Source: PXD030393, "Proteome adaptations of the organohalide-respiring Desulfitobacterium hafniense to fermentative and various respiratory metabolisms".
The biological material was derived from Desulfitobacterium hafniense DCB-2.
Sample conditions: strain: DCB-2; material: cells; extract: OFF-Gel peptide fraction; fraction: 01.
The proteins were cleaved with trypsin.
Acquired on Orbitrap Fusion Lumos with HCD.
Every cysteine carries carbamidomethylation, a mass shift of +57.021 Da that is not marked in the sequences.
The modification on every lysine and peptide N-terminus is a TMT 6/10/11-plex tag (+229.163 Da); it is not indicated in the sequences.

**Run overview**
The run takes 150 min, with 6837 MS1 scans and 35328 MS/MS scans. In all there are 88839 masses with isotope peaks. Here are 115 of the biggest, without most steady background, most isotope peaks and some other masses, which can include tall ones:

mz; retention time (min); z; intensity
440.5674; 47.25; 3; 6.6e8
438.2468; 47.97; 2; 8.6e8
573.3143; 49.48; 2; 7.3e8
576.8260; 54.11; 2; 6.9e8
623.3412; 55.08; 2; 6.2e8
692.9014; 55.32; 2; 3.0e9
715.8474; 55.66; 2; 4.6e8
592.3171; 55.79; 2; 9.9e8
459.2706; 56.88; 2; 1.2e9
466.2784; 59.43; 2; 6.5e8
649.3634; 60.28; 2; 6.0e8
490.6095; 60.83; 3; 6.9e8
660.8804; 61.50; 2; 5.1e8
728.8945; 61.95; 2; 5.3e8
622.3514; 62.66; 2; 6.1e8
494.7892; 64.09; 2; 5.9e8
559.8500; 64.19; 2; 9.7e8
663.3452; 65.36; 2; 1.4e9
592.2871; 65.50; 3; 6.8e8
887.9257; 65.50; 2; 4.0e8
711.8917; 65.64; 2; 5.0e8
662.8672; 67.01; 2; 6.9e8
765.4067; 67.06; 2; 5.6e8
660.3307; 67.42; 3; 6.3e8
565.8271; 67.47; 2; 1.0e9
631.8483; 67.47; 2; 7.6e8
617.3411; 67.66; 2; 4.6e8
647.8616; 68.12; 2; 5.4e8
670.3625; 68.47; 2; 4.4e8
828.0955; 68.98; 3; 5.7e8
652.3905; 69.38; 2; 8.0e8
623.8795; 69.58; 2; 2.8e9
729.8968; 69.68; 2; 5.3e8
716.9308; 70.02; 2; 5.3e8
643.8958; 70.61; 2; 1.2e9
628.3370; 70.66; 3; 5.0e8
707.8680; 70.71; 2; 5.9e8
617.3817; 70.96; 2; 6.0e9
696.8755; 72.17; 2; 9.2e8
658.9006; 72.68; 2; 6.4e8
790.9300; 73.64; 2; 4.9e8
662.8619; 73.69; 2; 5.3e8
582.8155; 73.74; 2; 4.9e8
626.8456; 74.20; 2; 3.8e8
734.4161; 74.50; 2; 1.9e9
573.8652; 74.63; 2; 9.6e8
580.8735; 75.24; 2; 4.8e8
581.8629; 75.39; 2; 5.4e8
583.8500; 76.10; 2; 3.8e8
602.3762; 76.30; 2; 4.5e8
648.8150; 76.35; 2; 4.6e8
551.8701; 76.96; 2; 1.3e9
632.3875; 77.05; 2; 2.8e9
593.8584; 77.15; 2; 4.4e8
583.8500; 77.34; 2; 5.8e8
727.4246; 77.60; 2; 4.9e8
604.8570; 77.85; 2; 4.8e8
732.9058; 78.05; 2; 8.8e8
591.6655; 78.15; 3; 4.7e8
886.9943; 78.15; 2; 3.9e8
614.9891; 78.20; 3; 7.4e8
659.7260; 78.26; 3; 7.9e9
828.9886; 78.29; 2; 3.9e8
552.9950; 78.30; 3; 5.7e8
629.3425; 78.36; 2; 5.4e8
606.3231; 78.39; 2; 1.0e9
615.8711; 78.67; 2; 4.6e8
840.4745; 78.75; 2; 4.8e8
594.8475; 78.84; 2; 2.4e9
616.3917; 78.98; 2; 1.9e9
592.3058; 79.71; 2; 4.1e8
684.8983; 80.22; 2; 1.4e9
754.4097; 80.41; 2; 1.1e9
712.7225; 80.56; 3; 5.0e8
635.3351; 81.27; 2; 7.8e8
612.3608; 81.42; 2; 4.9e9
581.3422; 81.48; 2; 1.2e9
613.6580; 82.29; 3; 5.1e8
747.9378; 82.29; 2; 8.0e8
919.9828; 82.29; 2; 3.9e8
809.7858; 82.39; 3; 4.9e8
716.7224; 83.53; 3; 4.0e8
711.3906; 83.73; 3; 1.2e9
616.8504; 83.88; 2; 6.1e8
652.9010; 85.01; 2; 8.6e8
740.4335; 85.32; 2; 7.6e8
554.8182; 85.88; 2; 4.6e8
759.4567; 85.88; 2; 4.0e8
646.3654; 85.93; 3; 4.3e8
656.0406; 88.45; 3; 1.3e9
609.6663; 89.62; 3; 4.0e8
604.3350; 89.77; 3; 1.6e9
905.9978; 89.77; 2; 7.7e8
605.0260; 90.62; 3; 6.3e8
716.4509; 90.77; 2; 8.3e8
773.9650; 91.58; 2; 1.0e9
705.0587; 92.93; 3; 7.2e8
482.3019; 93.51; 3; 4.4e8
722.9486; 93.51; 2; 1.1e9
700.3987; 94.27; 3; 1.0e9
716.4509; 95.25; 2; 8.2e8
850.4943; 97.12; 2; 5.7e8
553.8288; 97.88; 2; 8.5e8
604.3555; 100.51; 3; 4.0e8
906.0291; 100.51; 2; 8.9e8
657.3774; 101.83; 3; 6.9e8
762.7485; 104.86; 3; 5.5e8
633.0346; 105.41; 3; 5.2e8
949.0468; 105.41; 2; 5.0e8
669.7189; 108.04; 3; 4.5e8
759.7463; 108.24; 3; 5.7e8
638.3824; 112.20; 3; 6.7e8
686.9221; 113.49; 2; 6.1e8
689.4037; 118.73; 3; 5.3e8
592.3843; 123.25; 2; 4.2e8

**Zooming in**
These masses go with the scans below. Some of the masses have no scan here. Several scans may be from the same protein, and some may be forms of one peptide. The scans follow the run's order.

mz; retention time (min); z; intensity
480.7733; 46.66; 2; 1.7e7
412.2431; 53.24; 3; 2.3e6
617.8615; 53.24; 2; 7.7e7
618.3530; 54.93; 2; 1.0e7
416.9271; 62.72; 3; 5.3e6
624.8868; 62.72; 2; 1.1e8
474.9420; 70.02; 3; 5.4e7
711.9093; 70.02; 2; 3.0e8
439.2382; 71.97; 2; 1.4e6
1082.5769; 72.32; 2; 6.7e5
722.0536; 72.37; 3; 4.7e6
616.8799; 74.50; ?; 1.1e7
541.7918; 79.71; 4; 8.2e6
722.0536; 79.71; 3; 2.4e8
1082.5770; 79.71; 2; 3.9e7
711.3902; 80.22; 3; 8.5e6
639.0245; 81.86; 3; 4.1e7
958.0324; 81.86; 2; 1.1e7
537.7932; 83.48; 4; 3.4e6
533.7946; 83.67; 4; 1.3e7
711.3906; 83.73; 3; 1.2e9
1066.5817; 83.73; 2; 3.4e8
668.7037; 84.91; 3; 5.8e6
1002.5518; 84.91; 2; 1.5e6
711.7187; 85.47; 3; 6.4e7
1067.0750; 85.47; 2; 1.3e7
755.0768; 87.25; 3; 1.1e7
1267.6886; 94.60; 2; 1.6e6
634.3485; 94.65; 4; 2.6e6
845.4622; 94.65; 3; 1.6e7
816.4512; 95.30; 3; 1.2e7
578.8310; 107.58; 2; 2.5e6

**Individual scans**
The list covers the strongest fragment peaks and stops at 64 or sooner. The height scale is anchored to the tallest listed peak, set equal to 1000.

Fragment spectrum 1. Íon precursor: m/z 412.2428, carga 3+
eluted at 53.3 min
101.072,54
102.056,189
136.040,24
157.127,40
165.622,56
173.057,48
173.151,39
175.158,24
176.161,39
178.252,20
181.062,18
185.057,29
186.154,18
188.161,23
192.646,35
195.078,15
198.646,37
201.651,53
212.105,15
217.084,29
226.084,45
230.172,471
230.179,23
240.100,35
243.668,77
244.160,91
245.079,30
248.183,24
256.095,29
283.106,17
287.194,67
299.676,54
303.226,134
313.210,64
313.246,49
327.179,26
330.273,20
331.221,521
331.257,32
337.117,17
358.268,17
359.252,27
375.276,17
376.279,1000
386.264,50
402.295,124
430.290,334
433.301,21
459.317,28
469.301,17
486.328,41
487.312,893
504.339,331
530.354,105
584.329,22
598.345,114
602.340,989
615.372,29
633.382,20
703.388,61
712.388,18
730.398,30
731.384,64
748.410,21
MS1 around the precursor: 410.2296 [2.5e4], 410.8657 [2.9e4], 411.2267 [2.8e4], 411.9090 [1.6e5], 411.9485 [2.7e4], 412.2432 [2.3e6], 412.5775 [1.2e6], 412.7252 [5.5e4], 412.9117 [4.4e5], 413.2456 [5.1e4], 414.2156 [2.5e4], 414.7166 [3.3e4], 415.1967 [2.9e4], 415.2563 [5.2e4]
Potential peptides: {"TVGDEQK": 0.99}
Protein: Putative cell wall binding repeat 2-containing protein (Dhaf_4483, B8FWI6)
Annotated peaks: 101.072: immonium Q, 102.056: immonium E, 173.057: internal GD, 217.084: internal DE-CO, 230.172: tag ion, 244.160: y2-NH3++, 245.079: internal DE, 303.226: a1, 331.221: b1, 358.268: y1-H2O, 359.252: y1-NH3, 376.279: y1, 402.295: a2, 430.290: b2, 459.317: a3, 469.301: b3-H2O, 486.328: y2-H2O, 487.312: b3, 504.339: y2, 584.329: b4-H2O, 602.340: b4, 615.372: y3-H2O, 633.382: y3, 703.388: a5, 730.398: y4-H2O, 731.384: b5, 748.410: y4

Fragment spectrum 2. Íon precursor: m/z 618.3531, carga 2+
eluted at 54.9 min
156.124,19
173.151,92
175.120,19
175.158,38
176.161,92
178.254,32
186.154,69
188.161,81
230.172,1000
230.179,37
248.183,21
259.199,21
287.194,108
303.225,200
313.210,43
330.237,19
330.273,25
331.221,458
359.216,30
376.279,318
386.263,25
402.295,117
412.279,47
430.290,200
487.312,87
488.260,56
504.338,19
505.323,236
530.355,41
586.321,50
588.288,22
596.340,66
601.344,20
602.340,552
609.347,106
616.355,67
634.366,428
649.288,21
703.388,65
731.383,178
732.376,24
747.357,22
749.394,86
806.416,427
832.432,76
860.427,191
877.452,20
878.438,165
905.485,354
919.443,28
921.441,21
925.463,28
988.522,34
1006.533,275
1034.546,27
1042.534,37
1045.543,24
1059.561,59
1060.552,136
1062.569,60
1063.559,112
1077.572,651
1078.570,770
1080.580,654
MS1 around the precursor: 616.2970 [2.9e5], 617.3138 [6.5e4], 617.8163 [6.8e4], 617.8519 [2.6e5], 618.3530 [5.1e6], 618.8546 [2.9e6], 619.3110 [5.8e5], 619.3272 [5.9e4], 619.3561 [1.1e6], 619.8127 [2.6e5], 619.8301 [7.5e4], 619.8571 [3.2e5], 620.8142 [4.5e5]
Relative to scan 1, this peptide measures about 0.99 Da heavier. Shared peaks include scan 1's b1, b2, b3, b4, b5 and y1. Shifted by that mass: scan 1's y2 to 505.323, y3 to 634.366, y4 to 749.394.
Potential peptides: {"TVGDEQ[Deamidated]K": 0.99}
Protein: Putative cell wall binding repeat 2-containing protein (Dhaf_4483, B8FWI6)
Annotated peaks: 230.172: tag ion, 303.225: a1, 331.221: b1, 376.279: y1, 402.295: a2, 412.279: b2-H2O, 430.290: b2, 487.312: b3, 505.323: y2, 602.340: b4, 609.347: prec-H2O++, 616.355: y3-H2O, 634.366: y3, 703.388: a5, 731.383: b5, 749.394: y4, 806.416: y5, 832.432: a6, 860.427: b6, 905.485: y6

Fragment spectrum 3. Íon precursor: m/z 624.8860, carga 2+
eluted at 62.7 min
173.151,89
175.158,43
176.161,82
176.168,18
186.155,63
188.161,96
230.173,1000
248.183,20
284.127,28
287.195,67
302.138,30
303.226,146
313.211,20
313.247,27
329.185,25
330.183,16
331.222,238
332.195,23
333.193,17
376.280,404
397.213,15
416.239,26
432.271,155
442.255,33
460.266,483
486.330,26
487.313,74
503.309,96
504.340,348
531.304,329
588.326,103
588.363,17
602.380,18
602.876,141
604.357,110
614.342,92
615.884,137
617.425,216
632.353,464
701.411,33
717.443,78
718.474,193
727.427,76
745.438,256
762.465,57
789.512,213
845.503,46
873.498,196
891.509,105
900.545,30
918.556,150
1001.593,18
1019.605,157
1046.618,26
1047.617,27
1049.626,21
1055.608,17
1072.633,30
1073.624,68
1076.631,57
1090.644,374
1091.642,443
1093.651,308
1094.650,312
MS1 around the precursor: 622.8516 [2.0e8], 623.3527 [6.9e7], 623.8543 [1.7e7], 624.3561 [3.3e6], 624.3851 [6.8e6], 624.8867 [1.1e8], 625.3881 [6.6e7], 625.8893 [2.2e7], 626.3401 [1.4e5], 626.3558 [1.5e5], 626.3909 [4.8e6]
Potential peptides: {"TEATLQK": 0.99}
Protein: Putative cell wall binding repeat 2-containing protein (Dhaf_4483, B8FWI6)
Annotated peaks: 230.173: tag ion, 284.127: internal EAT-H2O, 302.138: internal EAT, 303.226: a1, 331.222: b1, 376.280: y1, 432.271: a2, 442.255: b2-H2O, 460.266: b2, 486.330: y2-H2O, 487.313: y2-NH3, 503.309: a3, 504.340: y2, 531.304: b3, 604.357: a4, 614.342: b4-H2O, 615.884: prec-H2O++, 617.425: y3, 632.353: b4, 717.443: a5, 718.474: y4, 727.427: b5-H2O, 745.438: b5, 789.512: y5, 845.503: a6, 873.498: b6, 900.545: y6-H2O, 918.556: y6

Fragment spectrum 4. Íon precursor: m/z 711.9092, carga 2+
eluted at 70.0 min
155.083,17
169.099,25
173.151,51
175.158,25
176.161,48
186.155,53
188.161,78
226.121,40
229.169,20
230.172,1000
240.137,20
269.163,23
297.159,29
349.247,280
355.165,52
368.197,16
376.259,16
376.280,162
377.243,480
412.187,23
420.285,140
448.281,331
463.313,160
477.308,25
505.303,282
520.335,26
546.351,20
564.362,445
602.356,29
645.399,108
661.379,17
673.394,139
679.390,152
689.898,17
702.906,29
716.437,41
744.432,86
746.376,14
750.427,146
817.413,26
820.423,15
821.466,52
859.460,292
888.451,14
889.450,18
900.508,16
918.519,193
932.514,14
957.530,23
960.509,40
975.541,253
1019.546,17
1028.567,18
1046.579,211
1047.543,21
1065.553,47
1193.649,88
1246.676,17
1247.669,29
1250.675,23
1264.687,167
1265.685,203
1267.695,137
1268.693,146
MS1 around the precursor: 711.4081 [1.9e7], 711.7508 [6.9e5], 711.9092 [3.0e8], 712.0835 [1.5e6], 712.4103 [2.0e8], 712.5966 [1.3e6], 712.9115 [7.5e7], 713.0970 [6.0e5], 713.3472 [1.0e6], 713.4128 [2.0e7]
Potential peptides: {"FAGPAADTSK": 0.99}
Protein: Putative cell wall binding repeat 2-containing protein (Dhaf_4483, B8FWI6)
Annotated peaks: 155.083: internal GP, 169.099: internal PA, 226.121: internal AGP, 230.172: tag ion, 240.137: internal PAA, 297.159: internal AGPA, 349.247: a1, 355.165: internal PAAD, 376.280: y1, 377.243: b1, 420.285: a2, 448.281: b2, 463.313: y2, 477.308: a3, 505.303: b3, 546.351: y3-H2O, 564.362: y3, 602.356: b4, 645.399: a5, 661.379: y4-H2O, 673.394: b5, 679.390: y4, 702.906: prec-H2O++, 716.437: a6, 744.432: b6, 750.427: y5, 821.466: y6, 859.460: b7, 900.508: y7-H2O, 918.519: y7, 932.514: a8, 957.530: y8-H2O, 960.509: b8, 975.541: y8, 1019.546: a9, 1028.567: y9-H2O, 1046.579: y9, 1047.543: b9

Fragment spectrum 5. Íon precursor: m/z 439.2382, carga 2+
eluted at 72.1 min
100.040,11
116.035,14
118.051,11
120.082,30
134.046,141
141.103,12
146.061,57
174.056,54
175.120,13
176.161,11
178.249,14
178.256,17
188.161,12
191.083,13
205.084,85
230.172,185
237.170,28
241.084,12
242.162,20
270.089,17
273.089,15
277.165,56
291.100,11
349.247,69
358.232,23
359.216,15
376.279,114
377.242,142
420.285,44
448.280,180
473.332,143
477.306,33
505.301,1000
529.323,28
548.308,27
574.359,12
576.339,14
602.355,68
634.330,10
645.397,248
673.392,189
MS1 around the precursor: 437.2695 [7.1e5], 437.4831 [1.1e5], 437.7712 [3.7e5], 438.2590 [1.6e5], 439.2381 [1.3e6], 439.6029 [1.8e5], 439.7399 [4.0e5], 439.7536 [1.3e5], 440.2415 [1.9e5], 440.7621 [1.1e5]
Against scan 4, the neutral mass is about 545.34 Da lighter. Shared peaks include that scan's b1, b2, b3, b4 and b5. Moved by the same mass: that scan's y4 to 134.046 (y1 here), y5 to 205.084 (y2 here).
Potential peptides: {"FAGPAAD": 0.98}
Protein: Putative cell wall binding repeat 2-containing protein (Dhaf_4483, B8FWI6)
Annotated peaks: 116.035: y1-H2O, 120.082: immonium F, 134.046: y1, 205.084: y2, 230.172: tag ion, 349.247: a1, 377.242: b1, 420.285: a2, 448.280: b2, 477.306: a3, 505.301: b3, 574.359: a4, 602.355: b4, 645.397: a5, 673.392: b5

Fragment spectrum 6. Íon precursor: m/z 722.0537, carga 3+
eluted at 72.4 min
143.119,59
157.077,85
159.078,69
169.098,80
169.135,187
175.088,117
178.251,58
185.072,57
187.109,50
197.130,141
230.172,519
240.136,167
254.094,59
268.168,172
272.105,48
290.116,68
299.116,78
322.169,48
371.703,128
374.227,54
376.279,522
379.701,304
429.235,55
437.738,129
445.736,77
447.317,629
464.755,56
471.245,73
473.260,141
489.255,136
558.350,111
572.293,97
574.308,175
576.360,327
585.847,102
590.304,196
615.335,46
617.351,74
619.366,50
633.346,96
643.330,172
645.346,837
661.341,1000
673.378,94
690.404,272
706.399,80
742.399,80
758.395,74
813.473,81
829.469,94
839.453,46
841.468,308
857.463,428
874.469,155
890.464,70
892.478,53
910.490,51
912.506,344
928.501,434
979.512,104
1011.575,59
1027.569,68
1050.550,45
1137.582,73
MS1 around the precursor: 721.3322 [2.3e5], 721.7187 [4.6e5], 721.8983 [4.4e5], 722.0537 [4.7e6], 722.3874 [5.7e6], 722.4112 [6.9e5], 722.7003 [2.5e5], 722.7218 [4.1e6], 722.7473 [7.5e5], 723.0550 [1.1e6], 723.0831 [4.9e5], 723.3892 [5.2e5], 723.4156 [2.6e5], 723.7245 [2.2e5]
Potential peptides: {"QDTAPVAVSASW[Dioxidation]NEAK": 0.85, "other": 0.15}
Protein: Putative cell wall binding repeat 2-containing protein (Dhaf_4483, B8FWI6)
Annotated peaks: 230.172: tag ion, 268.168: internal APV, 376.279: y1, 445.736: y5-H2O++, 447.317: y2, 473.260: b2, 489.255: y6-H2O++, 558.350: y3-H2O, 574.308: b3, 576.360: y3, 617.351: a4, 645.346: b4, 673.378: y4-NH3, 690.404: y4, 742.399: b5, 813.473: a6, 841.468: b6, 890.464: y5-H2O, 912.506: b7, 1011.575: b8

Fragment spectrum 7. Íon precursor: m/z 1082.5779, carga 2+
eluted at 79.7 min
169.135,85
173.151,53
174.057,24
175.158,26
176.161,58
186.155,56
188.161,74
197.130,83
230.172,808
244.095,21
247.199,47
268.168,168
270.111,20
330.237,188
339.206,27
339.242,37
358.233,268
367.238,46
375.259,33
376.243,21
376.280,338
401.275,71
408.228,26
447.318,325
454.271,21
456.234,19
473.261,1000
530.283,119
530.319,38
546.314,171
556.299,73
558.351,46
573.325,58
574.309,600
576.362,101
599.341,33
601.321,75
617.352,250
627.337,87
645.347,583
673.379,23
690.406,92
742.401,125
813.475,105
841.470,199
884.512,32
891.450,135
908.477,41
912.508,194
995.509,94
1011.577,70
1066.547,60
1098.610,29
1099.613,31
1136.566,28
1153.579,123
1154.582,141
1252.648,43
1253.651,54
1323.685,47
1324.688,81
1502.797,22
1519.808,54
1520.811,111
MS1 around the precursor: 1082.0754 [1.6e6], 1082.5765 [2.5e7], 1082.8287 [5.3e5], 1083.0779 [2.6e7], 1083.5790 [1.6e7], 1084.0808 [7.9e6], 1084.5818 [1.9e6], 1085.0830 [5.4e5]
The same neutral mass as scan 6, at another charge, but 7 min later. Shared peaks include scan 6's b5, b6, b7, b8, y1, y2, y3 and y4.
Potential peptides: {"QDTAPVAVSASW[Dioxidation]NEAK": 0.90}
Protein: Putative cell wall binding repeat 2-containing protein (Dhaf_4483, B8FWI6)
Annotated peaks: 169.135: internal PV-CO, 197.130: internal PV, 230.172: tag ion, 244.095: internal NE, 268.168: internal APV, 330.237: a1, 339.206: internal APVA, 358.233: b1, 367.238: internal PVAV, 376.280: y1, 447.318: y2, 454.271: internal PVAVS, 456.234: b2-NH3, 473.261: b2, 546.314: a3, 556.299: b3-H2O, 558.351: y3-H2O, 574.309: b3, 576.362: y3, 617.352: a4, 627.337: b4-H2O, 645.347: b4, 673.379: y4-NH3, 690.406: y4, 742.401: b5, 813.475: a6, 841.470: b6, 884.512: a7, 891.450: y5-NH3, 908.477: y5, 912.508: b7, 995.509: y6, 1011.577: b8, 1066.547: y7, 1098.610: b9, 1099.613: b9 M+1, 1153.579: y8, 1154.582: y8 M+1, 1252.648: y9, 1253.651: y9 M+1, 1323.685: y10, 1502.797: y12-NH3, 1519.808: y12

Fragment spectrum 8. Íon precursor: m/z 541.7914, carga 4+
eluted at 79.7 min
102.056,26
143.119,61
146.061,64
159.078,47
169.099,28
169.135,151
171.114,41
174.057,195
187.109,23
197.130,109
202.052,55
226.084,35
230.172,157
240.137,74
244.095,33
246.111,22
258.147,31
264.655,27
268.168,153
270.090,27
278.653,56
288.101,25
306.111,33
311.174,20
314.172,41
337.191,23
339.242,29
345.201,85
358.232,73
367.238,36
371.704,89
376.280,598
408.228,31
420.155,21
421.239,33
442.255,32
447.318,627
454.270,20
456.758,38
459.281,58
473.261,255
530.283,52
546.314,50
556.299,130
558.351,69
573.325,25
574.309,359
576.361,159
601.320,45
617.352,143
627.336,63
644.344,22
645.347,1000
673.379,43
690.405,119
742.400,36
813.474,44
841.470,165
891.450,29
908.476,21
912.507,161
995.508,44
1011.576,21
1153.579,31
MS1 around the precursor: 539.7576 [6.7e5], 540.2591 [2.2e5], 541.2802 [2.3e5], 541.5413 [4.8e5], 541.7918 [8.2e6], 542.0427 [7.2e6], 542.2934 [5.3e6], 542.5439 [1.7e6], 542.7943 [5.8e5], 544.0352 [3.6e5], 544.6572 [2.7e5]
The same neutral mass as scan 6, in a different charge state, but 7 min later. Shared peaks include that scan's b5, b6, b7, b8, y1, y2, y3 and y4.
Potential peptides: {"QDTAPVAVSASW[Dioxidation]NEAK": 0.90}
Protein: Putative cell wall binding repeat 2-containing protein (Dhaf_4483, B8FWI6)
Annotated peaks: 102.056: immonium E, 143.119: internal VA-CO, 159.078: internal SA, 169.099: internal AP, 169.135: internal PV-CO, 171.114: internal VA, 187.109: internal VS, 197.130: internal PV, 226.084: internal NE-H2O, 230.172: tag ion, 240.137: internal AVS-H2O, 244.095: internal NE, 246.111: internal SAS, 258.147: internal AVS, 268.168: internal APV, 288.101: internal SW[Dioxidation]-H2O, 306.111: internal SW[Dioxidation], 337.191: y4-NH3++, 358.232: b1, 367.238: internal PVAV, 376.280: y1, 420.155: internal SW[Dioxidation]N, 447.318: y2, 454.270: internal PVAVS, 473.261: b2, 546.314: a3, 556.299: b3-H2O, 558.351: y3-H2O, 574.309: b3, 576.361: y3, 617.352: a4, 627.336: b4-H2O, 645.347: b4, 673.379: y4-NH3, 690.405: y4, 742.400: b5, 813.474: a6, 841.470: b6, 891.450: y5-NH3, 908.476: y5, 912.507: b7, 995.508: y6, 1011.576: b8, 1153.579: y8

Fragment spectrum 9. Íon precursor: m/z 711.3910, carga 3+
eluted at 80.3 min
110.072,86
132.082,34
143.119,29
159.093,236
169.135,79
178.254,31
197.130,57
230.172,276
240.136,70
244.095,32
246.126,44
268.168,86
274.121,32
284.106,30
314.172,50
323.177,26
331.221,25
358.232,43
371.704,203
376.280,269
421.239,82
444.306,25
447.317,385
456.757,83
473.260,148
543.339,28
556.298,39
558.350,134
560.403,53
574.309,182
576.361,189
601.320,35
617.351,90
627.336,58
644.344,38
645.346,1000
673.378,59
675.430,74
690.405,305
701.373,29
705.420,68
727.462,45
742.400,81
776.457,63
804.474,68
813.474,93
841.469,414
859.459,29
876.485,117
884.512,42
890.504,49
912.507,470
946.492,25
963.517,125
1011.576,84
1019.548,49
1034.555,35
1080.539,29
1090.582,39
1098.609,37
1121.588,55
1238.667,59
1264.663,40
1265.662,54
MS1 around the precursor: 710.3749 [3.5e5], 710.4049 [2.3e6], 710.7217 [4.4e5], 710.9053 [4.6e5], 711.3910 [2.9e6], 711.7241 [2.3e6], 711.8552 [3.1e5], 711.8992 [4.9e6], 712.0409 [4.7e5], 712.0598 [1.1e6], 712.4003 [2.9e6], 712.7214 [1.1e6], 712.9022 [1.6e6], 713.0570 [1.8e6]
Compared with scan 8, the neutral mass is about 31.99 Da lighter. Shared peaks include scan 8's b5, b6, b7, b8, y1, y2, y3 and y4. Shifted by that mass: that scan's y5 to 876.485, y6 to 963.517, y8 to 1121.588.
Potential peptides: {"QDTAPVAVSASWNEAK": 0.99}
Protein: Putative cell wall binding repeat 2-containing protein (Dhaf_4483, B8FWI6)
Annotated peaks: 159.093: immonium W, 169.135: internal PV-CO, 197.130: internal PV, 230.172: tag ion, 244.095: internal NE, 246.126: internal SW-CO, 268.168: internal APV, 274.121: internal SW, 358.232: b1, 376.280: y1, 447.317: y2, 473.260: b2, 556.298: b3-H2O, 558.350: y3-H2O, 574.309: b3, 576.361: y3, 617.351: a4, 627.336: b4-H2O, 645.346: b4, 673.378: y4-NH3, 690.405: y4, 742.400: b5, 813.474: a6, 841.469: b6, 859.459: y5-NH3, 876.485: y5, 884.512: a7, 912.507: b7, 946.492: y6-NH3, 963.517: y6, 1011.576: b8, 1034.555: y7, 1098.609: b9, 1121.588: y8, 1238.667: b11-H2O

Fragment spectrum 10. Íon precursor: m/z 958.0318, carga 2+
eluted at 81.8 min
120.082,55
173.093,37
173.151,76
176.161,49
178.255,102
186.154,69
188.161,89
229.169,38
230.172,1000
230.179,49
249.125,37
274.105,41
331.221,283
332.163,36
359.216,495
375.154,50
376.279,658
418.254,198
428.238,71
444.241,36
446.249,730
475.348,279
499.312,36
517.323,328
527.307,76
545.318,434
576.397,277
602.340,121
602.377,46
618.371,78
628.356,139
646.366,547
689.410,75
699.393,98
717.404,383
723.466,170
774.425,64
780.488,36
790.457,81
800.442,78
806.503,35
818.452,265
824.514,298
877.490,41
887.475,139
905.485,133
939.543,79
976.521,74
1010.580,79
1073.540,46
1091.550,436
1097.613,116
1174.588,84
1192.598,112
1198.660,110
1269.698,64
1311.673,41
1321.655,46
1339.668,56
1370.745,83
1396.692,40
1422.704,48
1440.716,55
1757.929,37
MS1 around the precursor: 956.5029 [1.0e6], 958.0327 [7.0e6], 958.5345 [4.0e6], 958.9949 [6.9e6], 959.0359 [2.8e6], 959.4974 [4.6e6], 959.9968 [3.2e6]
Potential peptides: {"ESVTATSADTFTVK": 0.99}
Protein: Putative cell wall binding repeat 2-containing protein (Dhaf_4483, B8FWI6)
Annotated peaks: 120.082: immonium F, 173.093: internal TA, 230.172: tag ion, 249.125: internal TF, 274.105: internal SAD, 331.221: a1, 359.216: b1, 375.154: internal TSAD, 376.279: y1, 418.254: a2, 428.238: b2-H2O, 446.249: b2, 475.348: y2, 517.323: a3, 527.307: b3-H2O, 545.318: b3, 576.397: y3, 618.371: a4, 628.356: b4-H2O, 646.366: b4, 689.410: a5, 699.393: b5-H2O, 717.404: b5, 723.466: y4, 790.457: a6, 800.442: b6-H2O, 806.503: y5-H2O, 818.452: b6, 824.514: y5, 877.490: a7, 887.475: b7-H2O, 905.485: b7, 939.543: y6, 976.521: b8, 1010.580: y7, 1073.540: b9-H2O, 1091.550: b9, 1097.613: y8, 1174.588: b10-H2O, 1192.598: b10, 1198.660: y9, 1269.698: y10, 1311.673: a11, 1321.655: b11-H2O, 1339.668: b11, 1370.745: y11, 1422.704: b12-H2O, 1440.716: b12

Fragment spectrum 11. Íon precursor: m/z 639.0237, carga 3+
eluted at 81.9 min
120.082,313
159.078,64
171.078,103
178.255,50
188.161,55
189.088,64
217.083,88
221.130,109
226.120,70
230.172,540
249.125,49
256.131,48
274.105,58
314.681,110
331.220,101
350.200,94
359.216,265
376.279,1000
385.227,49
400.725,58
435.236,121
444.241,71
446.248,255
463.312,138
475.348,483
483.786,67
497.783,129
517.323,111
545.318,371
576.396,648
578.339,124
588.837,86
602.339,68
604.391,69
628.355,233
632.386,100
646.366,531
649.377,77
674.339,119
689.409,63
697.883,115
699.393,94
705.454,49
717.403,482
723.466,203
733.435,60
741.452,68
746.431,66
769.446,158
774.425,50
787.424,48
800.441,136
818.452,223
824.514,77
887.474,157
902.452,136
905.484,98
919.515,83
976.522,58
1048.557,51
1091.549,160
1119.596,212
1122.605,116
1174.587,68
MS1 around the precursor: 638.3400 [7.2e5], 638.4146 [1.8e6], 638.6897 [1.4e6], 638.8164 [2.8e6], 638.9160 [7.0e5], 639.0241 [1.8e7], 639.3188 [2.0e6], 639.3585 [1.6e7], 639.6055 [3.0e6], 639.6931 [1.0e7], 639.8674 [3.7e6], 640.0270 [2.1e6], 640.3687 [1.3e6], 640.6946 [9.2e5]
The same neutral mass as scan 10, at another charge and at about the same time. The peaks in common include scan 10's b7, b8, b9, y1, y2, y3, y4 and y5.
Potential peptides: {"ESVTATSADTFTVK": 0.99}
Protein: Putative cell wall binding repeat 2-containing protein (Dhaf_4483, B8FWI6)
Annotated peaks: 120.082: immonium F, 159.078: internal SA, 171.078: internal TS-H2O, 189.088: internal TS, 217.083: internal DT, 221.130: internal TF-CO, 230.172: tag ion, 249.125: internal TF, 274.105: internal SAD, 331.220: a1, 359.216: b1, 376.279: y1, 446.248: b2, 475.348: y2, 517.323: a3, 545.318: b3, 576.396: y3, 628.355: b4-H2O, 646.366: b4, 689.409: a5, 699.393: b5-H2O, 705.454: y4-H2O, 717.403: b5, 723.466: y4, 800.441: b6-H2O, 818.452: b6, 824.514: y5, 887.474: b7-H2O, 905.484: b7, 976.522: b8, 1091.549: b9, 1174.587: b10-H2O

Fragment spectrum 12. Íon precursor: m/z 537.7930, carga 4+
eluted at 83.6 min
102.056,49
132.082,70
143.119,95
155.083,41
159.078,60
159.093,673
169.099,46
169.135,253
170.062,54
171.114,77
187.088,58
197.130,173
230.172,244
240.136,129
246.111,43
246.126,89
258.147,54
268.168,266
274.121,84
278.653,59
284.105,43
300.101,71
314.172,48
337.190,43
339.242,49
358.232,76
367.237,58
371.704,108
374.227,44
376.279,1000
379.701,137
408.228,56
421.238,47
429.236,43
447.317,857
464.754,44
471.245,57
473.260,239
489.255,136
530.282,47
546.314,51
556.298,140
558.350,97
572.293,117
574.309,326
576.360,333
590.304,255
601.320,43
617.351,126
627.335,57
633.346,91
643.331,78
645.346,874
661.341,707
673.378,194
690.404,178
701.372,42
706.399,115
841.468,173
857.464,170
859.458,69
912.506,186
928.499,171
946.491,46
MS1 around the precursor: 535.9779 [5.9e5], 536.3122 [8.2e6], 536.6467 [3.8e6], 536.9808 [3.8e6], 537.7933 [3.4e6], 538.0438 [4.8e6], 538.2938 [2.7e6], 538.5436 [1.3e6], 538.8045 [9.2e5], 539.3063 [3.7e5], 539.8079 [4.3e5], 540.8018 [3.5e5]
Relative to scan 9, this peptide measures about 15.99 Da heavier. Shared peaks include that scan's b1, b2, b3, b4, y1, y2, y3 and y4. Shifted by that mass: that scan's b6 to 857.464, b7 to 928.499.
Potential peptides: {"QDTAP[Oxidation]VAVSASWNEAK": 0.65, "other": 0.35}
Protein: Putative cell wall binding repeat 2-containing protein (Dhaf_4483, B8FWI6), if the peptide is right
Annotated peaks: 102.056: immonium E, 143.119: internal VA-CO, 159.078: internal SA, 159.093: immonium W, 171.114: internal VA, 230.172: tag ion, 240.136: internal AVS-H2O, 246.111: internal SAS, 246.126: internal SW-CO, 258.147: internal AVS, 274.121: internal SW, 337.190: y4-NH3++, 358.232: b1, 376.279: y1, 447.317: y2, 473.260: b2, 546.314: a3, 556.298: b3-H2O, 558.350: y3-H2O, 574.309: b3, 576.360: y3, 617.351: a4, 627.335: b4-H2O, 645.346: b4, 673.378: y4-NH3, 690.404: y4, 857.464: b6, 859.458: y5-NH3, 928.499: b7, 946.491: y6-NH3

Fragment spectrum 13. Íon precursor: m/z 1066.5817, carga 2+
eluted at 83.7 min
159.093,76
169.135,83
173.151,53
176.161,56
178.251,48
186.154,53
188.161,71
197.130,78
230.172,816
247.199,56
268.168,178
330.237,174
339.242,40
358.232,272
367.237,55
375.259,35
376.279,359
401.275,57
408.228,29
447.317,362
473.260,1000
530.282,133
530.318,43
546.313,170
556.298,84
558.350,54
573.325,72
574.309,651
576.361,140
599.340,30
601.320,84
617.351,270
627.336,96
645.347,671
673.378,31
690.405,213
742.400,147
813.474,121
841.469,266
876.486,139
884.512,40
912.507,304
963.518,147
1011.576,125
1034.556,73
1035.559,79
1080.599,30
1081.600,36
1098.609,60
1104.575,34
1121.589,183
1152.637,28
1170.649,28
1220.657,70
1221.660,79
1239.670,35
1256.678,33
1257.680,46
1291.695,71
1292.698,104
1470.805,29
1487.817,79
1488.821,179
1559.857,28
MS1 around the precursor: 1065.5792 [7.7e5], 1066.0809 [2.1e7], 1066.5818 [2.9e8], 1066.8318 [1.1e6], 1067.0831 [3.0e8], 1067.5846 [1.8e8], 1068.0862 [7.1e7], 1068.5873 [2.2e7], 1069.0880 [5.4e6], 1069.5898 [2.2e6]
The same neutral mass as scan 9, at another charge, but 3 min later. The peaks in common include that scan's y1, y2, y3, y4, y5, y6, y7 and y8.
Potential peptides: {"QDTAPVAVSASWNEAK": 0.99}
Protein: Putative cell wall binding repeat 2-containing protein (Dhaf_4483, B8FWI6)
Annotated peaks: 159.093: immonium W, 169.135: internal PV-CO, 197.130: internal PV, 230.172: tag ion, 268.168: internal APV, 330.237: a1, 358.232: b1, 367.237: internal PVAV, 376.279: y1, 447.317: y2, 473.260: b2, 546.313: a3, 556.298: b3-H2O, 558.350: y3-H2O, 574.309: b3, 576.361: y3, 617.351: a4, 627.336: b4-H2O, 645.347: b4, 673.378: y4-NH3, 690.405: y4, 742.400: b5, 813.474: a6, 841.469: b6, 876.486: y5, 884.512: a7, 912.507: b7, 963.518: y6, 1011.576: b8, 1034.556: y7, 1035.559: y7 M+1, 1080.599: b9-H2O, 1081.600: b9-H2O M+1, 1098.609: b9, 1121.589: y8, 1220.657: y9, 1221.660: y9 M+1, 1256.678: b11, 1257.680: b11 M+1, 1291.695: y10, 1292.698: y10 M+1, 1470.805: y12-NH3, 1487.817: y12

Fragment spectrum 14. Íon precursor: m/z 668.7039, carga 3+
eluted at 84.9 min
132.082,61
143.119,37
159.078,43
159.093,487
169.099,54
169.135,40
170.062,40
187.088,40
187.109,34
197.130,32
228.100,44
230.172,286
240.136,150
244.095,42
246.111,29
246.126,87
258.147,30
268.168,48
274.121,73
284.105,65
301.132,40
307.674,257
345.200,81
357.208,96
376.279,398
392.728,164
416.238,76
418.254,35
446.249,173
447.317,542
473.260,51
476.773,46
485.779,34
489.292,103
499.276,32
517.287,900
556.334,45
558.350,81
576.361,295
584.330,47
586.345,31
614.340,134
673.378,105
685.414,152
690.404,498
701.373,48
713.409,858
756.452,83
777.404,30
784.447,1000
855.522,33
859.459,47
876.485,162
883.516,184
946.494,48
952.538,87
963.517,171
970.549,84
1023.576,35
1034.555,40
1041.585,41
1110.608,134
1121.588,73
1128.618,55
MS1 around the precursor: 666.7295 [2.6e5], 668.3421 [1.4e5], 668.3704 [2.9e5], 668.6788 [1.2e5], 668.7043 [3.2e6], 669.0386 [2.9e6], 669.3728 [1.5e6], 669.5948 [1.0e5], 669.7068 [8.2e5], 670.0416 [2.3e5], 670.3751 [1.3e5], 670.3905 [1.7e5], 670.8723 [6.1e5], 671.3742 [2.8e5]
Compared with scan 13, the neutral mass is about 128.06 Da lighter. The peaks in common include scan 13's y1, y2, y3, y4, y5, y6, y7 and y8. Moved by the same mass: that scan's b2 to 345.200 (b1 here), b3 to 446.249 (b2 here), b4 to 517.287 (b3 here), b5 to 614.340 (b4 here), b6 to 713.409 (b5 here).
Potential peptides: {"DTAPVAVSASWNEAK": 0.99}
Protein: Putative cell wall binding repeat 2-containing protein (Dhaf_4483, B8FWI6)
Annotated peaks: 159.078: internal SA, 159.093: immonium W, 169.099: internal AP, 169.135: internal PV-CO, 187.109: internal VS, 197.130: internal PV, 228.100: internal SAS-H2O, 230.172: tag ion, 240.136: internal AVS-H2O, 244.095: internal NE, 246.111: internal SAS, 246.126: internal SW-CO, 258.147: internal AVS, 268.168: internal APV, 274.121: internal SW, 301.132: internal WN, 345.200: b1, 376.279: y1, 418.254: a2, 446.249: b2, 447.317: y2, 473.260: y6-H2O++, 489.292: a3, 499.276: b3-H2O, 517.287: b3, 558.350: y3-H2O, 576.361: y3, 586.345: a4, 614.340: b4, 673.378: y4-NH3, 685.414: a5, 690.404: y4, 713.409: b5, 756.452: a6, 784.447: b6, 855.522: a7, 859.459: y5-NH3, 876.485: y5, 883.516: b7, 946.494: y6-NH3, 952.538: b8-H2O, 963.517: y6, 970.549: b8, 1023.576: b9-H2O, 1034.555: y7, 1041.585: b9, 1110.608: b10-H2O, 1121.588: y8, 1128.618: b10

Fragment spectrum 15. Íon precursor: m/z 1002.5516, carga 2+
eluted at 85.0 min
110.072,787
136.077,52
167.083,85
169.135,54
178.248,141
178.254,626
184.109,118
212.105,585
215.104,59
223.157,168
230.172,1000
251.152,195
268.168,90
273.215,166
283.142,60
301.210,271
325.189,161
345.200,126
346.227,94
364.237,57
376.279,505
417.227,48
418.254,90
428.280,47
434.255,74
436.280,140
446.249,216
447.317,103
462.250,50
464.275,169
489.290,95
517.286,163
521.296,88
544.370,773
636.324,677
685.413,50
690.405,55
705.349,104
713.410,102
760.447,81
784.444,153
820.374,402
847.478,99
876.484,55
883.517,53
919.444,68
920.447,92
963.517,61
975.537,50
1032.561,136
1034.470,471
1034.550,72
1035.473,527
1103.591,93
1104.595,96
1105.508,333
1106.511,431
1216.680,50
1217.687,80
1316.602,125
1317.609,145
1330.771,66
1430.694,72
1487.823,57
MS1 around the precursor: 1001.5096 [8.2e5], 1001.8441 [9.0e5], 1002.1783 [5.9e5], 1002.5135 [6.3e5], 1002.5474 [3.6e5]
The same neutral mass as scan 14, at another charge and at about the same time. Recurring here: scan 14's b6, b7, y1, y2, y4, y5, y6 and y7.
Potential peptides: {"DTAPVAVSASWNEAK": 0.99}
Protein: Putative cell wall binding repeat 2-containing protein (Dhaf_4483, B8FWI6)
Annotated peaks: 230.172: tag ion, 345.200: b1, 376.279: y1, 418.254: a2, 446.249: b2, 447.317: y2, 489.290: a3, 517.286: b3, 685.413: a5, 690.405: y4, 713.410: b5, 784.444: b6, 876.484: y5, 883.517: b7, 963.517: y6, 1034.550: y7, 1487.823: y12

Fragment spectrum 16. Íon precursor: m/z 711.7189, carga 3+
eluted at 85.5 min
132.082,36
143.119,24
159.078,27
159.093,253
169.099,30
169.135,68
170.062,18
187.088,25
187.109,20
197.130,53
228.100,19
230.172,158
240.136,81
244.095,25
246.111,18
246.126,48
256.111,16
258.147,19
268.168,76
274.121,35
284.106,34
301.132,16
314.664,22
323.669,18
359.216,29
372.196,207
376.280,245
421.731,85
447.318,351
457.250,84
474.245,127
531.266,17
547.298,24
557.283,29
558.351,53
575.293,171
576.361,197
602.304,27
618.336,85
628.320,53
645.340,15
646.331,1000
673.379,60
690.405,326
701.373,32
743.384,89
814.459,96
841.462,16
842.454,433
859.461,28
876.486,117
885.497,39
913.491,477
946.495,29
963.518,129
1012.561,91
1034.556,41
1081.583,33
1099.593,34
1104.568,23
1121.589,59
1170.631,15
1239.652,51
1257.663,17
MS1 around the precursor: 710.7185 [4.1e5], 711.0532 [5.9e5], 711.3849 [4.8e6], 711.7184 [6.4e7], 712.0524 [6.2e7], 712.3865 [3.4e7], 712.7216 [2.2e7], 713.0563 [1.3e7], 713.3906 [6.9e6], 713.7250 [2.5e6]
Compared with scan 9, this peptide measures about 0.98 Da heavier. Shared peaks include scan 9's y1, y2, y3, y4, y5, y6, y7 and y8. Moved by the same mass: that scan's b1 to 359.216, b2 to 474.245, b3 to 575.293, b4 to 646.331, b5 to 743.384.
Potential peptides: {"Q[Deamidated]DTAPVAVSASWNEAK": 0.99}
Protein: Putative cell wall binding repeat 2-containing protein (Dhaf_4483, B8FWI6)
Annotated peaks: 159.078: internal SA, 159.093: immonium W, 169.099: internal AP, 169.135: internal PV-CO, 187.109: internal VS, 197.130: internal PV, 228.100: internal SAS-H2O, 230.172: tag ion, 240.136: internal AVS-H2O, 244.095: internal NE, 246.111: internal SAS, 246.126: internal SW-CO, 256.111: internal SW-H2O, 258.147: internal AVS, 268.168: internal APV, 274.121: internal SW, 301.132: internal WN, 359.216: b1, 376.280: y1, 447.318: y2, 474.245: b2, 547.298: a3, 557.283: b3-H2O, 558.351: y3-H2O, 575.293: b3, 576.361: y3, 618.336: a4, 628.320: b4-H2O, 646.331: b4, 673.379: y4-NH3, 690.405: y4, 743.384: b5, 814.459: a6, 842.454: b6, 859.461: y5-NH3, 876.486: y5, 885.497: a7, 913.491: b7, 946.495: y6-NH3, 963.518: y6, 1012.561: b8, 1034.556: y7, 1081.583: b9-H2O, 1099.593: b9, 1104.568: y8-NH3, 1121.589: y8, 1170.631: b10, 1239.652: b11-H2O, 1257.663: b11

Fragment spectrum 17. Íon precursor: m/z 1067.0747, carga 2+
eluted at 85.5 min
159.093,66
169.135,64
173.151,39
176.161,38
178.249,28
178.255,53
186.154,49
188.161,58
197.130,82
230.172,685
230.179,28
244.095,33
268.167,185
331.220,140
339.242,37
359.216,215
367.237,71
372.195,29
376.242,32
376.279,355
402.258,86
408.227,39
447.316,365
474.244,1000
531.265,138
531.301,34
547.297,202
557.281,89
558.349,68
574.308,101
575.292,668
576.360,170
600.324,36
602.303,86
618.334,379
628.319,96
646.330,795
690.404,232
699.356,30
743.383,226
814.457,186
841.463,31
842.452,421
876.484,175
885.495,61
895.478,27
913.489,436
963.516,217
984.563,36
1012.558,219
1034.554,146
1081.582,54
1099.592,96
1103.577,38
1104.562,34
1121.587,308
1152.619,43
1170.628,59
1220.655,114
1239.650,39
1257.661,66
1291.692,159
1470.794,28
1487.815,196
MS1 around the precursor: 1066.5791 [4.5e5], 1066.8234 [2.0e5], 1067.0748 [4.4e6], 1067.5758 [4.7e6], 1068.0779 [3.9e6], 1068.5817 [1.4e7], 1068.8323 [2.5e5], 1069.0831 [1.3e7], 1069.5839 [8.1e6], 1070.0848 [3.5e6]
Same neutral mass as scan 16, at another charge and at about the same time. The peaks in common include that scan's y1, y2, y3, y4, y5, y6, y7 and y8.
Potential peptides: {"Q[Deamidated]DTAPVAVSASWNEAK": 0.99}
Protein: Putative cell wall binding repeat 2-containing protein (Dhaf_4483, B8FWI6)
Annotated peaks: 159.093: immonium W, 169.135: internal PV-CO, 197.130: internal PV, 230.172: tag ion, 244.095: internal NE, 268.167: internal APV, 331.220: a1, 359.216: b1, 367.237: internal PVAV, 376.279: y1, 447.316: y2, 474.244: b2, 547.297: a3, 557.281: b3-H2O, 558.349: y3-H2O, 575.292: b3, 576.360: y3, 618.334: a4, 628.319: b4-H2O, 646.330: b4, 690.404: y4, 743.383: b5, 814.457: a6, 842.452: b6, 876.484: y5, 885.495: a7, 895.478: b7-H2O, 913.489: b7, 963.516: y6, 984.563: a8, 1012.558: b8, 1034.554: y7, 1081.582: b9-H2O, 1099.592: b9, 1103.577: y8-H2O, 1104.562: y8-NH3, 1121.587: y8, 1152.619: b10-H2O, 1170.628: b10, 1220.655: y9, 1239.650: b11-H2O, 1257.661: b11, 1291.692: y10, 1470.794: y12-NH3, 1487.815: y12

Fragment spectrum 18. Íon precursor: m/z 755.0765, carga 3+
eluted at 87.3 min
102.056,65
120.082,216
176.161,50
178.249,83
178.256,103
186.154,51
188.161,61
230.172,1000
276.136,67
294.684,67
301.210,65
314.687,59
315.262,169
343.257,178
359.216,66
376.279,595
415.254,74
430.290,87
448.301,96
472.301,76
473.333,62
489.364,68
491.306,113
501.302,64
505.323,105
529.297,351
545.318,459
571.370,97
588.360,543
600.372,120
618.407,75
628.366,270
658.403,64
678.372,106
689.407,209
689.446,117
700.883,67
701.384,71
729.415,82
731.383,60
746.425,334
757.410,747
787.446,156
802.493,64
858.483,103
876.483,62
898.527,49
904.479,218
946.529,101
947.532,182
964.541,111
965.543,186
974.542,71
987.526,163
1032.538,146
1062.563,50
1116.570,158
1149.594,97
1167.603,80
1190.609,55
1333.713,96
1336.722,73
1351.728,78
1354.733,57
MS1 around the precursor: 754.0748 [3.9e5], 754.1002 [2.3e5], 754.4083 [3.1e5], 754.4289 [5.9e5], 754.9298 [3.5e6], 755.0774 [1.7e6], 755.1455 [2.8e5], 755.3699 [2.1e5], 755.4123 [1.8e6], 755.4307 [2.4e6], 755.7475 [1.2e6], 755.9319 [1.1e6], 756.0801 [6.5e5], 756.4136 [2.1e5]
Potential peptides: {"ANNVEFQTGVGDITPDK": 0.99}
Protein: Putative cell wall binding repeat 2-containing protein (Dhaf_4483, B8FWI6)
Annotated peaks: 102.056: immonium E, 120.082: immonium F, 230.172: tag ion, 276.136: internal FQ, 294.684: y3++, 301.210: b1, 376.279: y1, 415.254: b2, 491.306: y2, 501.302: a3, 529.297: b3, 588.360: y3, 600.372: a4, 628.366: b4, 689.407: y4, 729.415: a5, 757.410: b5, 802.493: y5, 876.483: a6, 904.479: b6, 974.542: y7, 1032.538: b7, 1116.570: b8-NH3, 1190.609: b9

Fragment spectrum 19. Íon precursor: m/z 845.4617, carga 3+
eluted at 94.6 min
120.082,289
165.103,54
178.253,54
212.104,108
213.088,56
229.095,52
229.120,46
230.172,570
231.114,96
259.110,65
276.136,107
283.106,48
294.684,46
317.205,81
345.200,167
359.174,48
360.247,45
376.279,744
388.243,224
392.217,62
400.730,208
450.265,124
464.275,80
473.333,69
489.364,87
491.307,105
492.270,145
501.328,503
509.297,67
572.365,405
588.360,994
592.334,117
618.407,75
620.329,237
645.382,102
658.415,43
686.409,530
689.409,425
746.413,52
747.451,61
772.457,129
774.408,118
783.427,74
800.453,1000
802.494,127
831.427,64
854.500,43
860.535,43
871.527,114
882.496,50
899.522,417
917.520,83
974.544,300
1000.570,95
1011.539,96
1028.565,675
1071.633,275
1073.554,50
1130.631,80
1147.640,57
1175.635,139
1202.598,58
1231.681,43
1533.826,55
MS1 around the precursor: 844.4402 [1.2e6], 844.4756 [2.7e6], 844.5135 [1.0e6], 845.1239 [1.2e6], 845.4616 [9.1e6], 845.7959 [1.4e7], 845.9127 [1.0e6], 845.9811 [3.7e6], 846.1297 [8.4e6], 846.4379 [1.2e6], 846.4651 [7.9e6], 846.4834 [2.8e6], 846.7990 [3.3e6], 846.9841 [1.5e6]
Relative to scan 18, the neutral mass is about 271.16 Da heavier. Shared peaks include scan 18's y1, y2, y3, y3++, y4, y5 and y7. Shifted by that mass: scan 18's b1 to 572.365 (b4 here), b2 to 686.409 (b5 here), b3 to 800.453 (b6 here), b4 to 899.522 (b7 here), b5 to 1028.565 (b8 here).
Potential peptides: {"SALANNVEFQTGVGDITPDK": 0.99}
Protein: Putative cell wall binding repeat 2-containing protein (Dhaf_4483, B8FWI6)
Annotated peaks: 120.082: immonium F, 213.088: internal PD, 229.095: internal NN, 229.120: internal VE, 230.172: tag ion, 276.136: internal FQ, 294.684: y3++, 317.205: b1, 360.247: a2, 376.279: y1, 388.243: b2, 473.333: a3, 491.307: y2, 501.328: b3, 572.365: b4, 588.360: y3, 658.415: a5, 686.409: b5, 689.409: y4, 772.457: a6, 783.427: b6-NH3, 800.453: b6, 802.494: y5, 871.527: a7, 882.496: b7-NH3, 899.522: b7, 917.520: y6, 974.544: y7, 1000.570: a8, 1011.539: b8-NH3, 1028.565: b8, 1130.631: y9, 1147.640: a9, 1175.635: b9, 1231.681: y10

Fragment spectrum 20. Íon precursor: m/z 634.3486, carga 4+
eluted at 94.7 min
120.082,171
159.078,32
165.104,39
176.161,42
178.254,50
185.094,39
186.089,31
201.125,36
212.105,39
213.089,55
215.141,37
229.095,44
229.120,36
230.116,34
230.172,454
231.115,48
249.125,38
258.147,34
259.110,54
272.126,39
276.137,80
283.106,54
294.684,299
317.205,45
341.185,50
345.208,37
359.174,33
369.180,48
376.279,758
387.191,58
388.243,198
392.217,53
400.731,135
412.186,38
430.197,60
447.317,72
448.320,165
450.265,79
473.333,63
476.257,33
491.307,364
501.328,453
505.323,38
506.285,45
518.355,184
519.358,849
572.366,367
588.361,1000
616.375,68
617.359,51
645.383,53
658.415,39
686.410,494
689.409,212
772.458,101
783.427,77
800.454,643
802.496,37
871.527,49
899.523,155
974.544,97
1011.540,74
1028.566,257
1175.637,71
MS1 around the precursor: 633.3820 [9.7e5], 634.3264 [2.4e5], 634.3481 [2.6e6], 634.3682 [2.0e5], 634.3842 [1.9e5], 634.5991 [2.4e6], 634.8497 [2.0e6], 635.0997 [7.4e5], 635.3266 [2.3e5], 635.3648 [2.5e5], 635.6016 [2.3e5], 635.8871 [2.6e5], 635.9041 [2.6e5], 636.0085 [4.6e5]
Same neutral mass as scan 19, in a different charge state and at about the same time. Recurring here: scan 19's b9, y1, y2, y3, y3++, y4, y5 and y7.
Potential peptides: {"SALANNVEFQTGVGDITPDK": 0.99}
Protein: Putative cell wall binding repeat 2-containing protein (Dhaf_4483, B8FWI6)
Annotated peaks: 120.082: immonium F, 159.078: internal TG, 185.094: internal PD-CO, 186.089: internal AN, 201.125: internal VE-CO, 212.105: internal QT-H2O, 213.089: internal PD, 215.141: internal IT, 229.095: internal NN, 229.120: internal VE, 230.116: internal QT, 230.172: tag ion, 258.147: internal TGV, 272.126: internal VGD, 276.137: internal FQ, 294.684: y3++, 317.205: b1, 345.208: y4++, 376.279: y1, 387.191: internal GDIT, 388.243: b2, 473.333: a3, 491.307: y2, 501.328: b3, 572.366: b4, 588.361: y3, 658.415: a5, 686.410: b5, 689.409: y4, 772.458: a6, 783.427: b6-NH3, 800.454: b6, 802.496: y5, 871.527: a7, 899.523: b7, 974.544: y7, 1011.540: b8-NH3, 1028.566: b8, 1175.637: b9

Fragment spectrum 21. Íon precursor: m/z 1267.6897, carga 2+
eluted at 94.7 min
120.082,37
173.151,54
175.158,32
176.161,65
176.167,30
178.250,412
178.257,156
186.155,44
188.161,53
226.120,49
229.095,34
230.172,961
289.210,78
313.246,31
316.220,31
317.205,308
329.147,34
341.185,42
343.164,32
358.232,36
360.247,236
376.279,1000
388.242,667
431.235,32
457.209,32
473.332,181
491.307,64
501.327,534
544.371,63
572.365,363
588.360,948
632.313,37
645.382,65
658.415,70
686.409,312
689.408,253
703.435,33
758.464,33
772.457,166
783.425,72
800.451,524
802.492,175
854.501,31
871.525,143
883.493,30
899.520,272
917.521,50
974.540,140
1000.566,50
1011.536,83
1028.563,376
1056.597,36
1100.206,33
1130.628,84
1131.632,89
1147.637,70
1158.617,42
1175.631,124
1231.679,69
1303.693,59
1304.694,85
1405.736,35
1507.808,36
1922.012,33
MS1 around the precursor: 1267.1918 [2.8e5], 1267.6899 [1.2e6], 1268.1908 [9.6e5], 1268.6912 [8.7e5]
Same neutral mass as scan 20, in a different charge state and at about the same time. Recurring here: that scan's b8, b9, y1, y2, y3, y4, y5 and y7.
Potential peptides: {"SALANNVEFQTGVGDITPDK": 0.99}
Protein: Putative cell wall binding repeat 2-containing protein (Dhaf_4483, B8FWI6)
Annotated peaks: 120.082: immonium F, 229.095: internal NN, 230.172: tag ion, 289.210: a1, 317.205: b1, 329.147: internal GVGD, 343.164: internal NVE, 360.247: a2, 376.279: y1, 388.242: b2, 457.209: internal NNVE, 473.332: a3, 491.307: y2, 501.327: b3, 544.371: a4, 572.365: b4, 588.360: y3, 658.415: a5, 686.409: b5, 689.408: y4, 772.457: a6, 783.425: b6-NH3, 800.451: b6, 802.492: y5, 871.525: a7, 899.520: b7, 917.521: y6, 974.540: y7, 1000.566: a8, 1011.536: b8-NH3, 1028.563: b8, 1130.628: y9, 1131.632: y9 M+1, 1147.637: a9, 1158.617: b9-NH3, 1175.631: b9, 1231.679: y10, 1303.693: b10, 1304.694: b10 M+1

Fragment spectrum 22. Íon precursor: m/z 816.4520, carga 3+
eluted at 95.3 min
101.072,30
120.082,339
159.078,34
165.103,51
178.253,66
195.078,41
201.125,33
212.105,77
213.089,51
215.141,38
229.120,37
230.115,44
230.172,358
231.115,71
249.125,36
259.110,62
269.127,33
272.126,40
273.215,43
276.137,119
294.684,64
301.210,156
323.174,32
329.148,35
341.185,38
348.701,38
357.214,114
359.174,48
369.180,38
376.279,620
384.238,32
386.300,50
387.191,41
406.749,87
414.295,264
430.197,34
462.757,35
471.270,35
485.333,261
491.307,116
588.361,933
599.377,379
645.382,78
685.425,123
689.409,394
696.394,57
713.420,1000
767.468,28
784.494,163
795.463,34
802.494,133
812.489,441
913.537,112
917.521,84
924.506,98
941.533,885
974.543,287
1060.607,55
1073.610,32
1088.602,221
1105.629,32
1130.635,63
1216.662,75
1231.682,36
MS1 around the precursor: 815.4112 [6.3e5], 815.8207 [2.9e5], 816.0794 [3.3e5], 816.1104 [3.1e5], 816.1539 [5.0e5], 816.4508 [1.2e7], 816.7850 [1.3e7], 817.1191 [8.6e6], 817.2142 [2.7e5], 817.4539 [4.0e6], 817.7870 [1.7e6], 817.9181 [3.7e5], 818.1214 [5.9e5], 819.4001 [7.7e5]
Against scan 19, the neutral mass is about 87.03 Da lighter. Shared peaks include scan 19's y3, y3++, y4, y5, y6, y7, y9 and y10. Shifted by that mass: that scan's b2 to 301.210 (b1 here), b3 to 414.295 (b2 here), b4 to 485.333 (b3 here), b5 to 599.377 (b4 here), b6 to 713.420 (b5 here).
Potential peptides: {"ALANNVEFQTGVGDITPDK": 0.99}
Protein: Putative cell wall binding repeat 2-containing protein (Dhaf_4483, B8FWI6)
Annotated peaks: 101.072: immonium Q, 120.082: immonium F, 159.078: internal TG, 201.125: internal VE-CO, 212.105: internal QT-H2O, 213.089: internal PD, 215.141: internal IT, 229.120: internal VE, 230.115: internal QT, 230.172: tag ion, 272.126: internal VGD, 273.215: a1, 276.137: internal FQ, 294.684: y3++, 301.210: b1, 329.148: internal GVGD, 376.279: y1, 386.300: a2, 387.191: internal GDIT, 414.295: b2, 485.333: b3, 491.307: y2, 588.361: y3, 599.377: b4, 685.425: a5, 689.409: y4, 696.394: b5-NH3, 713.420: b5, 784.494: a6, 795.463: b6-NH3, 802.494: y5, 812.489: b6, 913.537: a7, 917.521: y6, 924.506: b7-NH3, 941.533: b7, 974.543: y7, 1060.607: a8, 1073.610: y8, 1088.602: b8, 1130.635: y9, 1216.662: b9, 1231.682: y10

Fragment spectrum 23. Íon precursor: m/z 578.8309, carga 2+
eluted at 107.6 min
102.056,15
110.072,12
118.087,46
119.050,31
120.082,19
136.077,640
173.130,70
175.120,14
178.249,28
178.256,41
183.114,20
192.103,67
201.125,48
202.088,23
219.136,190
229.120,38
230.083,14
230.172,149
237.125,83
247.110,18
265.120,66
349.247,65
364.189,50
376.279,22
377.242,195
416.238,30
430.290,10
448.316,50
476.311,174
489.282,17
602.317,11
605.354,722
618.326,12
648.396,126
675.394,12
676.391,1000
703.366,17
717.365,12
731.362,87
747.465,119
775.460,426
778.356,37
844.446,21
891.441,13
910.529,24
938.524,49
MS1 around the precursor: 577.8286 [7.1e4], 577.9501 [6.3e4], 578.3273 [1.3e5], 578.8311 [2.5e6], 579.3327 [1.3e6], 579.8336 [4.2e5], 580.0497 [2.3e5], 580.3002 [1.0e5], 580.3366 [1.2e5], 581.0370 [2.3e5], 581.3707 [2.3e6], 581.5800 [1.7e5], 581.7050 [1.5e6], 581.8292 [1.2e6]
Potential peptides: {"FVEAVYTV": 0.99}
Protein: Putative cell wall binding repeat 2-containing protein (Dhaf_4483, B8FWI6)
Annotated peaks: 102.056: immonium E, 118.087: y1, 120.082: immonium F, 136.077: immonium Y, 201.125: y2-H2O, 219.136: y2, 229.120: internal VE, 230.172: tag ion, 237.125: internal YT-CO, 247.110: internal YT-H2O, 265.120: internal YT, 349.247: a1, 364.189: y3-H2O, 377.242: b1, 448.316: a2, 476.311: b2, 605.354: b3, 648.396: a4, 676.391: b4, 747.465: a5, 775.460: b5, 910.529: a6, 938.524: b6

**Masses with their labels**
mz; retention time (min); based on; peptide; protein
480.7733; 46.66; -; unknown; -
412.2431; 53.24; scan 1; TVGDEQK; Putative cell wall binding repeat 2-containing protein (B8FWI6)
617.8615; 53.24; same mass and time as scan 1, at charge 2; TVGDEQK; Putative cell wall binding repeat 2-containing protein (B8FWI6)
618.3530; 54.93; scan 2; TVGDEQ[Deamidated]K; Putative cell wall binding repeat 2-containing protein (B8FWI6)
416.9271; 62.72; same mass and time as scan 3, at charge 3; TEATLQK; Putative cell wall binding repeat 2-containing protein (B8FWI6)
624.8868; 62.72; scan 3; TEATLQK; Putative cell wall binding repeat 2-containing protein (B8FWI6)
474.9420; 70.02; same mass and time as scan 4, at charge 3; FAGPAADTSK; Putative cell wall binding repeat 2-containing protein (B8FWI6)
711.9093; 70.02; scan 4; FAGPAADTSK; Putative cell wall binding repeat 2-containing protein (B8FWI6)
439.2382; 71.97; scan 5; FAGPAAD; Putative cell wall binding repeat 2-containing protein (B8FWI6)
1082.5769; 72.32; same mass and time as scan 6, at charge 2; QDTAPVAVSASW[Dioxidation]NEAK; Putative cell wall binding repeat 2-containing protein (B8FWI6)
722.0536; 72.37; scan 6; QDTAPVAVSASW[Dioxidation]NEAK; Putative cell wall binding repeat 2-containing protein (B8FWI6)
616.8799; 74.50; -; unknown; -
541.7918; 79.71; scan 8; QDTAPVAVSASW[Dioxidation]NEAK; Putative cell wall binding repeat 2-containing protein (B8FWI6)
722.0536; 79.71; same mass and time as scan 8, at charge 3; QDTAPVAVSASW[Dioxidation]NEAK; Putative cell wall binding repeat 2-containing protein (B8FWI6)
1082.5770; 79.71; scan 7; QDTAPVAVSASW[Dioxidation]NEAK; Putative cell wall binding repeat 2-containing protein (B8FWI6)
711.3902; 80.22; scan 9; QDTAPVAVSASWNEAK; Putative cell wall binding repeat 2-containing protein (B8FWI6)
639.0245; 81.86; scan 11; ESVTATSADTFTVK; Putative cell wall binding repeat 2-containing protein (B8FWI6)
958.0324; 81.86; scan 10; ESVTATSADTFTVK; Putative cell wall binding repeat 2-containing protein (B8FWI6)
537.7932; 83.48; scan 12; QDTAP[Oxidation]VAVSASWNEAK (uncertain); Putative cell wall binding repeat 2-containing protein (B8FWI6), if the peptide is right
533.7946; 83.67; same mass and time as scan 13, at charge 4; QDTAPVAVSASWNEAK; Putative cell wall binding repeat 2-containing protein (B8FWI6)
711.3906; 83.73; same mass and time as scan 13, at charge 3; QDTAPVAVSASWNEAK; Putative cell wall binding repeat 2-containing protein (B8FWI6)
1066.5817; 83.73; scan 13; QDTAPVAVSASWNEAK; Putative cell wall binding repeat 2-containing protein (B8FWI6)
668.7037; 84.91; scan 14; DTAPVAVSASWNEAK; Putative cell wall binding repeat 2-containing protein (B8FWI6)
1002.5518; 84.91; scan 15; DTAPVAVSASWNEAK; Putative cell wall binding repeat 2-containing protein (B8FWI6)
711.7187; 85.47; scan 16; Q[Deamidated]DTAPVAVSASWNEAK; Putative cell wall binding repeat 2-containing protein (B8FWI6)
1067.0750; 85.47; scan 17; Q[Deamidated]DTAPVAVSASWNEAK; Putative cell wall binding repeat 2-containing protein (B8FWI6)
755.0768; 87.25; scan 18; ANNVEFQTGVGDITPDK; Putative cell wall binding repeat 2-containing protein (B8FWI6)
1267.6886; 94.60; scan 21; SALANNVEFQTGVGDITPDK; Putative cell wall binding repeat 2-containing protein (B8FWI6)
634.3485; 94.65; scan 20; SALANNVEFQTGVGDITPDK; Putative cell wall binding repeat 2-containing protein (B8FWI6)
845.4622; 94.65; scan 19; SALANNVEFQTGVGDITPDK; Putative cell wall binding repeat 2-containing protein (B8FWI6)
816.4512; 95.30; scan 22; ALANNVEFQTGVGDITPDK; Putative cell wall binding repeat 2-containing protein (B8FWI6)
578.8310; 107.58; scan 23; FVEAVYTV; Putative cell wall binding repeat 2-containing protein (B8FWI6)

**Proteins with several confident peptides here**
- Scans 1, 2, 3, 4, 5, 6, 7, 8, 9, 10, 11, 13, 14, 15, 16, 17, 18, 19, 20, 21, 22 and 23: 11 peptides of Putative cell wall binding repeat 2-containing protein (Dhaf_4483, B8FWI6). These scans cover residues 313-336, 343-365, 369-376, 413-419 and 439-458 of its 1135 residues. Scan 12 may belong here too.